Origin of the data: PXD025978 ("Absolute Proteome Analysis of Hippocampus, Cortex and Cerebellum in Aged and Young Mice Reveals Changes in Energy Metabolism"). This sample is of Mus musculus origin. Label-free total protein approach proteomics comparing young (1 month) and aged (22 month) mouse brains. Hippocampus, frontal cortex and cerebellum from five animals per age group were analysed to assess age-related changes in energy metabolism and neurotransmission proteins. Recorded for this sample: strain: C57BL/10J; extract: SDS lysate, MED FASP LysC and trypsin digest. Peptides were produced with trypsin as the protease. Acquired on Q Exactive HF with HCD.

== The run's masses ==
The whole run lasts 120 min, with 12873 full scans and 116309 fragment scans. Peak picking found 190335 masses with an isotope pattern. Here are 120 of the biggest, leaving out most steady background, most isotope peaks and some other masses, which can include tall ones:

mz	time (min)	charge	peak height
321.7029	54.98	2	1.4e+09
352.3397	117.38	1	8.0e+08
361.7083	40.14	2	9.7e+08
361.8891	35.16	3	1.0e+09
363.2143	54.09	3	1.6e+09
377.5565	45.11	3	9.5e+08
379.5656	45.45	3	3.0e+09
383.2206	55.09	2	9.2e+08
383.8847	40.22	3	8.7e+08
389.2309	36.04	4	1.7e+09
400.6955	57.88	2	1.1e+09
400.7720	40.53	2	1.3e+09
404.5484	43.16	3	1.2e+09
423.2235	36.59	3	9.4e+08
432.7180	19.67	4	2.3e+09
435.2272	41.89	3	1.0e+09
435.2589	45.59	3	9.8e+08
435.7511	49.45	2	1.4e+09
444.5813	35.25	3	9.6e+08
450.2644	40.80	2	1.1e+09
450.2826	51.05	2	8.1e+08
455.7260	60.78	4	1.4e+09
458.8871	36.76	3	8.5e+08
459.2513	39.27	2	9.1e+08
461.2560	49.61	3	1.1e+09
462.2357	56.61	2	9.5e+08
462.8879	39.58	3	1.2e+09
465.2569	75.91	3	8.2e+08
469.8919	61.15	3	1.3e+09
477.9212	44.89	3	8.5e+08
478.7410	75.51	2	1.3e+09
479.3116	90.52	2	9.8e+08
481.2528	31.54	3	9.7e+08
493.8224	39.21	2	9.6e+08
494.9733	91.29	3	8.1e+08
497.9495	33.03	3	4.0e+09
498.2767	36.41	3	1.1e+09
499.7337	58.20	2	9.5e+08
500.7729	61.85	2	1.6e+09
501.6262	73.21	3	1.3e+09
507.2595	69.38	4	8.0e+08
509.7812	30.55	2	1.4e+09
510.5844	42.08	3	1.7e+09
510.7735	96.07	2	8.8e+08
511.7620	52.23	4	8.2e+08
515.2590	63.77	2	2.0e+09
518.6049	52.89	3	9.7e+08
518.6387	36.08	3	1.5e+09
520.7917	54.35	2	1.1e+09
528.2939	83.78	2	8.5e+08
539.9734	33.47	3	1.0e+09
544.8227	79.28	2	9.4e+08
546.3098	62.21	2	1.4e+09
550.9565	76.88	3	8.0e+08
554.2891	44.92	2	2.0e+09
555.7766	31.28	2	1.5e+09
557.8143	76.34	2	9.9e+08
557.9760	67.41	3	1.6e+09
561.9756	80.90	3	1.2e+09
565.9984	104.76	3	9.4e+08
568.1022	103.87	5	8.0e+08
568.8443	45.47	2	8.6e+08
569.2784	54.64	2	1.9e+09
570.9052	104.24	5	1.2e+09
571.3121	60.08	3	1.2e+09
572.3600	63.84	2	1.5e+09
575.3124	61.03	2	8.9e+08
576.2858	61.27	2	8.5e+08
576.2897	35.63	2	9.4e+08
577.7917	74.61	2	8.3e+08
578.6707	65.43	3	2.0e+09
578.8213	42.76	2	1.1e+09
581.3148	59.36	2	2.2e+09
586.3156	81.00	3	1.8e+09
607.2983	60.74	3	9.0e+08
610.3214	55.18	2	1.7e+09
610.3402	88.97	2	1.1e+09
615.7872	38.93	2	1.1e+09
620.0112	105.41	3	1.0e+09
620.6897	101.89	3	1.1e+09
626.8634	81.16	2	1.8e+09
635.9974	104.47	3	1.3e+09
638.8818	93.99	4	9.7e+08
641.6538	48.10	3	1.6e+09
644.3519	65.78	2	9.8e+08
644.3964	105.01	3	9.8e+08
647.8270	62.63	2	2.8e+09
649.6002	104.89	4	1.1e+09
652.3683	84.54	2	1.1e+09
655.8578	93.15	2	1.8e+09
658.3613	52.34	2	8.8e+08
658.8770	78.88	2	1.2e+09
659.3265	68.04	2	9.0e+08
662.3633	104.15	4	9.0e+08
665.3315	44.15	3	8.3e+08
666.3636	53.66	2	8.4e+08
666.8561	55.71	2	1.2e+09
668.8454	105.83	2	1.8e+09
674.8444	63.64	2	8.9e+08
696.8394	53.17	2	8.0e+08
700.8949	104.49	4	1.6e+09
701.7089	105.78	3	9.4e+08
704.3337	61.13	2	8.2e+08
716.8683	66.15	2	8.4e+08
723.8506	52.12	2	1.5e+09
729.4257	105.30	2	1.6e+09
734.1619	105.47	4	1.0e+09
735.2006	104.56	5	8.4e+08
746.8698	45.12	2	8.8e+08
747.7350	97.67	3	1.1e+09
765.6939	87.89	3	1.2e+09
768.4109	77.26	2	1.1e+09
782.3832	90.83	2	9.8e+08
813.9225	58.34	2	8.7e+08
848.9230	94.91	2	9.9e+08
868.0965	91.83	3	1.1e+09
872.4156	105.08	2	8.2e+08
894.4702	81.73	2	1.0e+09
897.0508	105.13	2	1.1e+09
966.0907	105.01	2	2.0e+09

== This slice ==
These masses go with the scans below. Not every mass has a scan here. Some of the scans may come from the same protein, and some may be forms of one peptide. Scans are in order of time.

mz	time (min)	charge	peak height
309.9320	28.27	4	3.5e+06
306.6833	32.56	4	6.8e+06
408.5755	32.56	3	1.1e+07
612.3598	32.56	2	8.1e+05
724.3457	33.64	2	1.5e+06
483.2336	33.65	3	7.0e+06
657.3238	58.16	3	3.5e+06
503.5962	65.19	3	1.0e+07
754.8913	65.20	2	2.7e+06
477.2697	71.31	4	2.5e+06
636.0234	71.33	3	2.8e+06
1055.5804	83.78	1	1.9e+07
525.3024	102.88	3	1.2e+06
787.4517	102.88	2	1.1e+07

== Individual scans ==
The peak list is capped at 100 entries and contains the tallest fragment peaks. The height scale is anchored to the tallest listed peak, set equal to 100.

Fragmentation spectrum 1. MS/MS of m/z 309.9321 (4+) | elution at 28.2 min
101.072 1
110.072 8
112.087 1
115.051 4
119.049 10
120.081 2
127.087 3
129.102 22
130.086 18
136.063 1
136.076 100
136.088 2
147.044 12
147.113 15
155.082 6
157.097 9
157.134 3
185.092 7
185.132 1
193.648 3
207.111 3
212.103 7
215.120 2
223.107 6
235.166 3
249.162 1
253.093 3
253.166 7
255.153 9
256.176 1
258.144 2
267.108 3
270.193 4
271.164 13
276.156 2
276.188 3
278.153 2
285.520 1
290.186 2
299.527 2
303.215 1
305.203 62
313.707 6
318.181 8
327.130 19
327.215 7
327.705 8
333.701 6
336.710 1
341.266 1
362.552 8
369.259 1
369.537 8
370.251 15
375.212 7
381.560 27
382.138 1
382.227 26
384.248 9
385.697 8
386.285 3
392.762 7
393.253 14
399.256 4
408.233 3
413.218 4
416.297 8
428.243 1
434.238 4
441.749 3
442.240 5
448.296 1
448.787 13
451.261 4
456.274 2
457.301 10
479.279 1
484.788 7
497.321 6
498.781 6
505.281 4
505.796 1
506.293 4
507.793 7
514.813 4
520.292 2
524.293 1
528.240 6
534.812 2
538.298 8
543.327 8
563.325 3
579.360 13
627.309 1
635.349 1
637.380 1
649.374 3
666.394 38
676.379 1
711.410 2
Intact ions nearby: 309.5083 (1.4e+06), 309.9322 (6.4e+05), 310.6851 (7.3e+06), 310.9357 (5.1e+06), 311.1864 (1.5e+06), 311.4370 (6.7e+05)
Best match: FPKTPSKYLR
Match confidence: more likely than not, 75%
Source protein: AMP deaminase 1 (Ampd1, Q3V1D3), if the peptide is right
Ion assignments: 451.26 is y3, 579.36 is y4, 290.19 is y4^2, 666.39 is y5, 333.70 is y5^2, 382.23 is y6^2, 255.15 is y6^3, 270.19 is y2-18, 434.24 is y3-17, 649.37 is y5-17, 112.09 is R-17 immonium, 120.08 is F immonium, 136.08 is Y immonium

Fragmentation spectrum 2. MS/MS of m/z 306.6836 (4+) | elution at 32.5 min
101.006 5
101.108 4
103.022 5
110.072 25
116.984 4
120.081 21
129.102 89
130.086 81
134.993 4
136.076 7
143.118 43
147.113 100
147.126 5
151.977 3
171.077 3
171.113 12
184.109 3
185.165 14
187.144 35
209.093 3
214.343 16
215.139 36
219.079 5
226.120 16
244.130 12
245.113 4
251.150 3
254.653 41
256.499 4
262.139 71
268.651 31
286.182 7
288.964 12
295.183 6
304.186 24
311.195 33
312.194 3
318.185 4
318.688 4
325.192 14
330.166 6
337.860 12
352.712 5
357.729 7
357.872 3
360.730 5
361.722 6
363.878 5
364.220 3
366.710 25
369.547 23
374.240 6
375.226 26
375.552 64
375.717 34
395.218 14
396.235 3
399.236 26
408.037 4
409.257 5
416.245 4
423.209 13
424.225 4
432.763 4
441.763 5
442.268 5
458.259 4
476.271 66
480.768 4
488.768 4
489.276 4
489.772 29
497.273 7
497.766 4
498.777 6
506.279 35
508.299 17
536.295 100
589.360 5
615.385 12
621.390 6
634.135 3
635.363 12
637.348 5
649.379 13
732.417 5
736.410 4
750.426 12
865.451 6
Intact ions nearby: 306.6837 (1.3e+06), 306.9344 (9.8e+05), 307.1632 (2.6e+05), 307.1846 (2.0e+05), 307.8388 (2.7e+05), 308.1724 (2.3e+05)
Best match: VLERHITLDK
Match confidence: almost certain, 99%
Source protein: N-acetylneuraminate-9-phosphate synthase (Nans, Q99J77)
Ion assignments: 147.11 is y1, 262.14 is y2, 375.23 is y3, 476.27 is y4, 589.36 is y5, 295.18 is y5^2, 441.76 is y7^2, 506.28 is y8^2, 337.86 is y8^3, 375.55 is y9^3, 635.36 is b5, 318.19 is b5^2, 129.10 is y1-18, 130.09 is y1-17, 244.13 is y2-18, 245.11 is y2-17, 458.26 is y4-18, 432.76 is y7-18^2, 497.27 is y8-18^2, 497.77 is y8-17^2, 416.25 is b7-18^2, 185.17 is a2, 330.17 is TLD internal, 399.24 is LER internal, 423.21 is ERH internal, 508.30 is RHIT internal, 536.30 is LERH internal, 101.11 is K immonium, 110.07 is H immonium, 442.27 is y7^2 13C

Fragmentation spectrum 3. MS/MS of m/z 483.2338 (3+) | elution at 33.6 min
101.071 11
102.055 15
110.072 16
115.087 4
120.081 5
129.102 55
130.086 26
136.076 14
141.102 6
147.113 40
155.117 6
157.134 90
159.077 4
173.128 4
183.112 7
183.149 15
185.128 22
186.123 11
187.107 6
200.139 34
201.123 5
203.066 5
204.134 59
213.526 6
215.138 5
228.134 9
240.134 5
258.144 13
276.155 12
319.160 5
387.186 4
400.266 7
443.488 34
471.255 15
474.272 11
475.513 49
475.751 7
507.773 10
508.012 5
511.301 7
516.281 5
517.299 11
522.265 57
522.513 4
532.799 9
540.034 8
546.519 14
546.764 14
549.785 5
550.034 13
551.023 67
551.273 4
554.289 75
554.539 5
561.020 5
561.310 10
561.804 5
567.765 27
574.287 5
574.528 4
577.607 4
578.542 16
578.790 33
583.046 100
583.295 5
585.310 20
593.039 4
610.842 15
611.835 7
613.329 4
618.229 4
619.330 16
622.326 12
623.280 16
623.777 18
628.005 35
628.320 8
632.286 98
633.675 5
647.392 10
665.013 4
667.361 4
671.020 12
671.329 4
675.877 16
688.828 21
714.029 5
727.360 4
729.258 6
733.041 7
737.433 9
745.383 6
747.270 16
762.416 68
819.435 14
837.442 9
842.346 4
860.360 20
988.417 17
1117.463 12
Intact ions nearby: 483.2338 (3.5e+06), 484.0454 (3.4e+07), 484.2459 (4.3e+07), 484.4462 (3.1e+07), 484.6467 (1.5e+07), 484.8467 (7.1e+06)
Best match: ALENCREDLQEK
Match confidence: almost certain, 99%
Source protein: Carbonyl reductase [NADPH] 3 (Cbr3, Q8K354)
Ion assignments: 147.11 is y1, 276.16 is y2, 517.30 is y4, 567.77 is y9^2, 632.29 is y10^2, 688.83 is y11^2, 185.13 is b2, 129.10 is y1-18, 130.09 is y1-17, 258.14 is y2-18, 387.19 is y3-17, 623.28 is y10-18^2, 623.78 is y10-17^2, 157.13 is a2, 101.07 is Q immonium, 102.06 is E immonium

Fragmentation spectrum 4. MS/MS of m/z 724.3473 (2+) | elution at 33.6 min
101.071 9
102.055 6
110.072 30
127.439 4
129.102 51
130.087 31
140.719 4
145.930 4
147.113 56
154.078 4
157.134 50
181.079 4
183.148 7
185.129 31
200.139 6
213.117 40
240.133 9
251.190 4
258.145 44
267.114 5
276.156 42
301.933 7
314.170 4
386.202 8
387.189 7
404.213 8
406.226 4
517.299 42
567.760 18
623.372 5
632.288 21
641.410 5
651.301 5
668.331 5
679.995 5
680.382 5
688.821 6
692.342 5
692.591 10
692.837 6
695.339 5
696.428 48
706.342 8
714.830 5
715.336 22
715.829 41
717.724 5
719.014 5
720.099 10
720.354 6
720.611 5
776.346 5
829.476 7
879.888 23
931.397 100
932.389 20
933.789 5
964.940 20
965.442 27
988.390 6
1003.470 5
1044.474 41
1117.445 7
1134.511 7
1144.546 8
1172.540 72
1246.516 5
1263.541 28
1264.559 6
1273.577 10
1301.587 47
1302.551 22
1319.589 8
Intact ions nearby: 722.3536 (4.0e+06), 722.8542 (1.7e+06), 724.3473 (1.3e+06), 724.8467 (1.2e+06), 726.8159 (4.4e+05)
Same neutral mass as scan 3, at another charge and at about the same time. The peaks in common include that scan's b2, y1, y2, y4, y9^2, y10^2 and y11^2.
Best match: ALENCREDLQEK
Match confidence: almost certain, 99%
Source protein: Carbonyl reductase [NADPH] 3 (Cbr3, Q8K354)
Ion assignments: 147.11 is y1, 276.16 is y2, 404.21 is y3, 517.30 is y4, 1134.51 is y9, 567.76 is y9^2, 1263.54 is y10, 632.29 is y10^2, 688.82 is y11^2, 185.13 is b2, 314.17 is b3, 931.40 is b8, 1044.47 is b9, 1172.54 is b10, 1301.59 is b11, 651.30 is b11^2, 129.10 is y1-18, 130.09 is y1-17, 258.15 is y2-18, 386.20 is y3-18, 387.19 is y3-17, 1003.47 is y8-17, 1246.52 is y10-17, 157.13 is a2, 1144.55 is a10, 1273.58 is a11, 715.34 is prec-18^2, 715.83 is prec-17^2, 101.07 is Q immonium, 102.06 is E immonium

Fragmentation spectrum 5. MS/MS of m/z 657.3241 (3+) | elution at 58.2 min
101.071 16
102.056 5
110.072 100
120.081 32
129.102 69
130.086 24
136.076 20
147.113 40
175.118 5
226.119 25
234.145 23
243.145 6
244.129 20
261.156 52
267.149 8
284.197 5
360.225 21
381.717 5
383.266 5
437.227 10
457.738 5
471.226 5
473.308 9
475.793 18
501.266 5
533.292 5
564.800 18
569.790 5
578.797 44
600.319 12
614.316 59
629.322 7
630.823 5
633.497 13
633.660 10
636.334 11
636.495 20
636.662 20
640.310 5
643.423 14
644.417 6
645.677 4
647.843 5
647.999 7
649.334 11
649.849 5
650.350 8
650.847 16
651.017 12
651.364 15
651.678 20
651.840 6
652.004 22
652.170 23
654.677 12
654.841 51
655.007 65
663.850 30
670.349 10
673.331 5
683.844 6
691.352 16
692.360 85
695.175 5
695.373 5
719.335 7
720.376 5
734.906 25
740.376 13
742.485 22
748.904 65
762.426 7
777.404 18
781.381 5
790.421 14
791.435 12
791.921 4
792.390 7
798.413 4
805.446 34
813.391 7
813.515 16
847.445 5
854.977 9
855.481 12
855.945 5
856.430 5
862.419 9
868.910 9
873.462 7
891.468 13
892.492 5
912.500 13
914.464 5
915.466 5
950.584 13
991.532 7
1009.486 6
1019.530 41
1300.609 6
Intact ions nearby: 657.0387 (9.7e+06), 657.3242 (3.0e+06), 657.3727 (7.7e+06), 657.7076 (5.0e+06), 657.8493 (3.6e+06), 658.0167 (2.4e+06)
Best match: ANSRFATNFYQHLADSK
Match confidence: highly likely, 90%
Source protein: Antithrombin-III (Serpinc1, P32261)
Ion assignments: 147.11 is y1, 234.15 is y2, 533.29 is y5, 267.15 is y5^2, 670.35 is y6, 798.41 is y7, 862.42 is b8, 1009.49 is b9, 1300.61 is b11, 719.34 is b12^2, 868.91 is b15^2, 129.10 is y1-18, 130.09 is y1-17, 781.38 is y7-17, 629.32 is b6-18, 101.07 is Q immonium, 110.07 is H immonium, 120.08 is F immonium, 136.08 is Y immonium

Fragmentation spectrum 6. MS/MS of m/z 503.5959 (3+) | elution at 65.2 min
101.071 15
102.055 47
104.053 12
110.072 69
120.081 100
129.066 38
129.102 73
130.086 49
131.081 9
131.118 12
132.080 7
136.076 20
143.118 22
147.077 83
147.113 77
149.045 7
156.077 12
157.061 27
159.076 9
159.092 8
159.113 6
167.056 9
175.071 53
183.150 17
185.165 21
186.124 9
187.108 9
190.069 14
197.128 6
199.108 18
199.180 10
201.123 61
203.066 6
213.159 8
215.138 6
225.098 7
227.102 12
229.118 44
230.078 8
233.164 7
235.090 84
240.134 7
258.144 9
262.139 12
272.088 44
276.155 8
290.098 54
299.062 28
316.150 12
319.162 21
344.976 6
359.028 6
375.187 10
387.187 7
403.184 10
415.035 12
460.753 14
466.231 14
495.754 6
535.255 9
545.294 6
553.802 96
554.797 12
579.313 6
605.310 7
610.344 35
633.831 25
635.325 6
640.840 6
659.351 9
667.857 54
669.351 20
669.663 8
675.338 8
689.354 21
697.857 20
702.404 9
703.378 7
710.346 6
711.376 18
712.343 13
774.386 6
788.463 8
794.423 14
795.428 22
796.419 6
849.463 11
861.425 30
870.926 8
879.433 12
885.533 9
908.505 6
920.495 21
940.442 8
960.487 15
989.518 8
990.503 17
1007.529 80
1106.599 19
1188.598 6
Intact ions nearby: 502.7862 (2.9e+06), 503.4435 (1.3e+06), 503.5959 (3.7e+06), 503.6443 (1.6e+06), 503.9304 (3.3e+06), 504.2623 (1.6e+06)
Best match: SSDLVSANRLFGDK
Match confidence: almost certain, 99%
Source protein: Antithrombin-III (Serpinc1, P32261)
Ion assignments: 147.11 is y1, 262.14 is y2, 319.16 is y3, 466.23 is y4, 579.31 is y5, 849.46 is y7, 920.50 is y8, 460.75 is y8^2, 1007.53 is y9, 1106.60 is y10, 553.80 is y10^2, 610.34 is y11^2, 667.86 is y12^2, 711.38 is y13^2, 175.07 is b2, 290.10 is b3, 403.18 is b4, 129.10 is y1-18, 130.09 is y1-17, 989.52 is y9-18, 990.50 is y9-17, 495.75 is y9-17^2, 545.29 is y10-17^2, 659.35 is y12-17^2, 157.06 is b2-18, 272.09 is b3-18, 147.08 is a2, 375.19 is a4, 131.08 is SA-28 internal, 159.08 is SA internal, 159.11 is VS-28 internal, 185.17 is LV-28 internal, 187.11 is VS internal, 201.12 is DL-28 internal, 203.07 is SD internal, 213.16 is LV internal, 229.12 is DL internal, 240.13 is VSA-18 internal, 258.14 is VSA internal, 316.15 is SDL internal, 120.08 is F immonium

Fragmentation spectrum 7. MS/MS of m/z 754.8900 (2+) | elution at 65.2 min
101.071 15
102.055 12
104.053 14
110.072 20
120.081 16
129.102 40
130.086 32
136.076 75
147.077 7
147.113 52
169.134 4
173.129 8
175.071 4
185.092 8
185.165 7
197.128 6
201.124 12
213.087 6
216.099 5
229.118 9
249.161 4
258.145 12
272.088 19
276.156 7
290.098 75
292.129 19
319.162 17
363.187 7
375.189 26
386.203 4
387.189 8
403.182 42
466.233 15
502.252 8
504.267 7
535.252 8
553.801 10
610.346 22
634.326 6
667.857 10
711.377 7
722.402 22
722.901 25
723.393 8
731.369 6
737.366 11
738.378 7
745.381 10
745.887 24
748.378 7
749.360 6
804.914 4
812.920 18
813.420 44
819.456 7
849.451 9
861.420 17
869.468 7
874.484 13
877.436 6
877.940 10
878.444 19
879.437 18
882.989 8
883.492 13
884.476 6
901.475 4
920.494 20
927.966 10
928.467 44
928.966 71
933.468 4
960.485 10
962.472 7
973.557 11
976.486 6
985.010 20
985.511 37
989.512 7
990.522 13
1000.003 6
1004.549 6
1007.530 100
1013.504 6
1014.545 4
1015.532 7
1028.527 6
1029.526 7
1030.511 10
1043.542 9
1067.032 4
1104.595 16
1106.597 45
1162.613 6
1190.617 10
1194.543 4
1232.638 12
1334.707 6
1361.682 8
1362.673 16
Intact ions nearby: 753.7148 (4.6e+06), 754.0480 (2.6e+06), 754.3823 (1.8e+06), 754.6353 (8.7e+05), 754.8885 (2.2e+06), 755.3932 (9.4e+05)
Same neutral mass as scan 6, at another charge and at about the same time. Shared peaks include that scan's y7, y8, y9, y10, y10^2, y11^2, y12^2 and y13^2.
Best match: SSDLVSANRLFGDK
Match confidence: almost certain, 99%
Source protein: Antithrombin-III (Serpinc1, P32261)
Ion assignments: 147.11 is y1, 319.16 is y3, 466.23 is y4, 849.45 is y7, 920.49 is y8, 1007.53 is y9, 504.27 is y9^2, 1106.60 is y10, 553.80 is y10^2, 610.35 is y11^2, 1334.71 is y12, 667.86 is y12^2, 711.38 is y13^2, 175.07 is b2, 290.10 is b3, 403.18 is b4, 502.25 is b5, 1043.54 is b10, 1190.62 is b11, 1362.67 is b13, 129.10 is y1-18, 130.09 is y1-17, 989.51 is y9-18, 272.09 is b3-18, 147.08 is a2, 375.19 is a4, 745.89 is prec-18^2, 258.15 is VSA internal, 120.08 is F immonium

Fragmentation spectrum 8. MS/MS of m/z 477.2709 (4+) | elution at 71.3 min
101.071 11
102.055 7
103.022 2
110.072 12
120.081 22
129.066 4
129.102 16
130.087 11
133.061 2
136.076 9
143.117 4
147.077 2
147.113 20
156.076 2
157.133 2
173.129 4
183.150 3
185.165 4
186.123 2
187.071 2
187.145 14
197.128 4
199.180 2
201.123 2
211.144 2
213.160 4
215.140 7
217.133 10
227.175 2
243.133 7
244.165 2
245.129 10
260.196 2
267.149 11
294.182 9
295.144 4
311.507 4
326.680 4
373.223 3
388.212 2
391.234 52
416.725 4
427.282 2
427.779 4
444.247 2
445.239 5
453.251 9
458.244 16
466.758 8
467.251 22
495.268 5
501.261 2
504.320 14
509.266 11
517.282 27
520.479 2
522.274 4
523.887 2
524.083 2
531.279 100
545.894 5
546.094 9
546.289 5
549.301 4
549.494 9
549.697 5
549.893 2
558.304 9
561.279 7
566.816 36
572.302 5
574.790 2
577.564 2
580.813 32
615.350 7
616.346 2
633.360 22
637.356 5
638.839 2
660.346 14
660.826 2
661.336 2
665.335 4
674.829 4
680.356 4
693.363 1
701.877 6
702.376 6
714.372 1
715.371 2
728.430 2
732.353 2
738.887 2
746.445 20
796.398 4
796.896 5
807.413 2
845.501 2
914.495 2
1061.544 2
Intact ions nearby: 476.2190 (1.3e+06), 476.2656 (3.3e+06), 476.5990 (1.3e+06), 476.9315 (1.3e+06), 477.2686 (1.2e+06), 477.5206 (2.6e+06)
Best match: YRRVAEGTQVLELPFK
Match confidence: almost certain, 99%
Source protein: Antithrombin-III (Serpinc1, P32261)
Ion assignments: 147.11 is y1, 294.18 is y2, 391.23 is y3, 504.32 is y4, 633.36 is y5, 746.45 is y6, 388.21 is b6^2, 416.73 is b7^2, 467.25 is b8^2, 1061.54 is b9, 531.28 is b9^2, 580.81 is b10^2, 637.36 is b11^2, 701.88 is b12^2, 129.10 is y1-18, 130.09 is y1-17, 373.22 is y3-18, 615.35 is y5-18, 728.43 is y6-18, 458.24 is b8-18^2, 522.27 is b9-18^2, 572.30 is b10-17^2, 693.36 is b12-17^2, 183.15 is LP-28 internal, 185.17 is VL-28 internal, 187.07 is EG internal, 211.14 is LP internal, 213.16 is VL internal, 215.14 is LE-28 internal, 217.13 is PF-28 internal, 243.13 is LE internal, 245.13 is PF internal, 101.07 is Q immonium, 102.06 is E immonium, 120.08 is F immonium, 136.08 is Y immonium, 702.38 is b12^2 13C

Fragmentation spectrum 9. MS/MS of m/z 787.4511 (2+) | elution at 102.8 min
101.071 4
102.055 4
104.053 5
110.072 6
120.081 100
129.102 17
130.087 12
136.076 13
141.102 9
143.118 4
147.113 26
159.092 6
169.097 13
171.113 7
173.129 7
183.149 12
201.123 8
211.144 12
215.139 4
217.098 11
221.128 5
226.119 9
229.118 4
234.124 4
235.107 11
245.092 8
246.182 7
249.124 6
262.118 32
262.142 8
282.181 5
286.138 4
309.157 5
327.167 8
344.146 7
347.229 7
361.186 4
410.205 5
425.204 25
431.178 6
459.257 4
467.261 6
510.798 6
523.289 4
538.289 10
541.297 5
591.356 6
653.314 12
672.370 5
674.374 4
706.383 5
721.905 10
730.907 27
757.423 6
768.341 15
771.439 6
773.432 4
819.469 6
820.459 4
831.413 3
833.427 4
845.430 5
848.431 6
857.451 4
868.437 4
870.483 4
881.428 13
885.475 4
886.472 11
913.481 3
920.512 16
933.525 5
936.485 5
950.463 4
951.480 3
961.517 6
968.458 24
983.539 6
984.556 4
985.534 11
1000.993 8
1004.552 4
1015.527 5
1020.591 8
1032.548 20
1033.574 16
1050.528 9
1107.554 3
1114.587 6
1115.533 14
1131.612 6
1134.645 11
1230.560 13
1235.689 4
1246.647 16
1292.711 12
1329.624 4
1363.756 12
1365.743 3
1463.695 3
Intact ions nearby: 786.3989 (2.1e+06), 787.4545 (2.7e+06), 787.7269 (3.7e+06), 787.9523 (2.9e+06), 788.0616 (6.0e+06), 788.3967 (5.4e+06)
Best match: IPAGTTLTLDMLTVK
Match confidence: almost certain, 99%
Source protein: N-acetylneuraminate-9-phosphate synthase (Nans, Q99J77)
Ion assignments: 147.11 is y1, 246.18 is y2, 347.23 is y3, 591.36 is y5, 706.38 is y6, 819.47 is y7, 920.51 is y8, 1134.65 is y10, 1235.69 is y11, 1292.71 is y12, 1363.76 is y13, 730.91 is y14^2, 211.14 is b2, 282.18 is b3, 541.30 is b6, 983.54 is b10, 1114.59 is b11, 129.10 is y1-18, 130.09 is y1-17, 721.91 is y14-18^2, 523.29 is b6-18, 183.15 is a2, 226.12 is PAG internal, 327.17 is PAGT internal, 104.05 is M immonium

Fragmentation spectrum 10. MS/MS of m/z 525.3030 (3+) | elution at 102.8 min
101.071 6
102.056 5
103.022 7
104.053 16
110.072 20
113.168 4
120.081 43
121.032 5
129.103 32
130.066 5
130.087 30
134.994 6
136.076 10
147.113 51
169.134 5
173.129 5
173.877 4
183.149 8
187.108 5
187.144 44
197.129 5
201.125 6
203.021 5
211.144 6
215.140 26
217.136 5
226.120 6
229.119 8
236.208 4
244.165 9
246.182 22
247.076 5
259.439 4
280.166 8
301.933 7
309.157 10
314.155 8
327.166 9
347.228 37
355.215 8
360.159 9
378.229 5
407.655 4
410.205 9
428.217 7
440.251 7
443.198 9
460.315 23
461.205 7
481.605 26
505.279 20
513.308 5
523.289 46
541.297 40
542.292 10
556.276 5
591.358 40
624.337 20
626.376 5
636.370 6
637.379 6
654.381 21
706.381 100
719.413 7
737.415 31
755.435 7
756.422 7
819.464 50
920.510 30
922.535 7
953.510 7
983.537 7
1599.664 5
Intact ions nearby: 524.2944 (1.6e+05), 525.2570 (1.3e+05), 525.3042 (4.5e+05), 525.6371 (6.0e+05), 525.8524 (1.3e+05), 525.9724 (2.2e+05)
Same neutral mass as scan 9, in a different charge state and at about the same time. Recurring here: that scan's b10, y1, y2, y3, y5, y6, y7 and y8.
Best match: IPAGTTLTLDMLTVK
Match confidence: almost certain, 99%
Source protein: N-acetylneuraminate-9-phosphate synthase (Nans, Q99J77)
Ion assignments: 147.11 is y1, 246.18 is y2, 347.23 is y3, 460.32 is y4, 591.36 is y5, 706.38 is y6, 819.46 is y7, 920.51 is y8, 211.14 is b2, 440.25 is b5, 541.30 is b6, 654.38 is b7, 755.44 is b8, 983.54 is b10, 129.10 is y1-18, 130.09 is y1-17, 523.29 is b6-18, 636.37 is b7-18, 737.42 is b8-18, 183.15 is a2, 173.13 is TV-28 internal, 187.14 is TL-28 internal, 197.13 is TL-18 internal, 201.13 is TV internal, 215.14 is TL internal, 226.12 is PAG internal, 229.12 is LD internal, 247.08 is DM internal, 327.17 is PAGT internal, 360.16 is LDM internal, 428.22 is PAGTT internal, 461.21 is TLDM internal, 104.05 is M immonium

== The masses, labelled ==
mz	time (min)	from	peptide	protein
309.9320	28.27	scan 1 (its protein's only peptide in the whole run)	FPKTPSKYLR (uncertain)	Ampd1, if the peptide is right (rests on one peptide)
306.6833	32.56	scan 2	VLERHITLDK	Nans
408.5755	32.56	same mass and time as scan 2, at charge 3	VLERHITLDK	Nans
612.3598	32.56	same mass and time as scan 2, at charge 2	VLERHITLDK	Nans
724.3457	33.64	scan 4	ALENCREDLQEK	Cbr3
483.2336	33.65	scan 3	ALENCREDLQEK	Cbr3
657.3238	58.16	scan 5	ANSRFATNFYQHLADSK	Serpinc1
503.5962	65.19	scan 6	SSDLVSANRLFGDK	Serpinc1
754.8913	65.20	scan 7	SSDLVSANRLFGDK	Serpinc1
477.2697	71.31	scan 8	YRRVAEGTQVLELPFK	Serpinc1
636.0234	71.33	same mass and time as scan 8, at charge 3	YRRVAEGTQVLELPFK	Serpinc1
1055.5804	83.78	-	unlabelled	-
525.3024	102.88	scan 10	IPAGTTLTLDMLTVK	Nans
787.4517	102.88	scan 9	IPAGTTLTLDMLTVK	Nans

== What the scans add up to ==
- Scans 2, 9 and 10: 2 peptides of N-acetylneuraminate-9-phosphate synthase (Nans, Q99J77). These scans cover residues 234-243 and 301-315 of its 359 residues.
- Scans 5, 6, 7 and 8: 3 peptides of Antithrombin-III (Serpinc1, P32261). These scans cover residues 87-103, 170-183 and 293-308 of its 465 residues.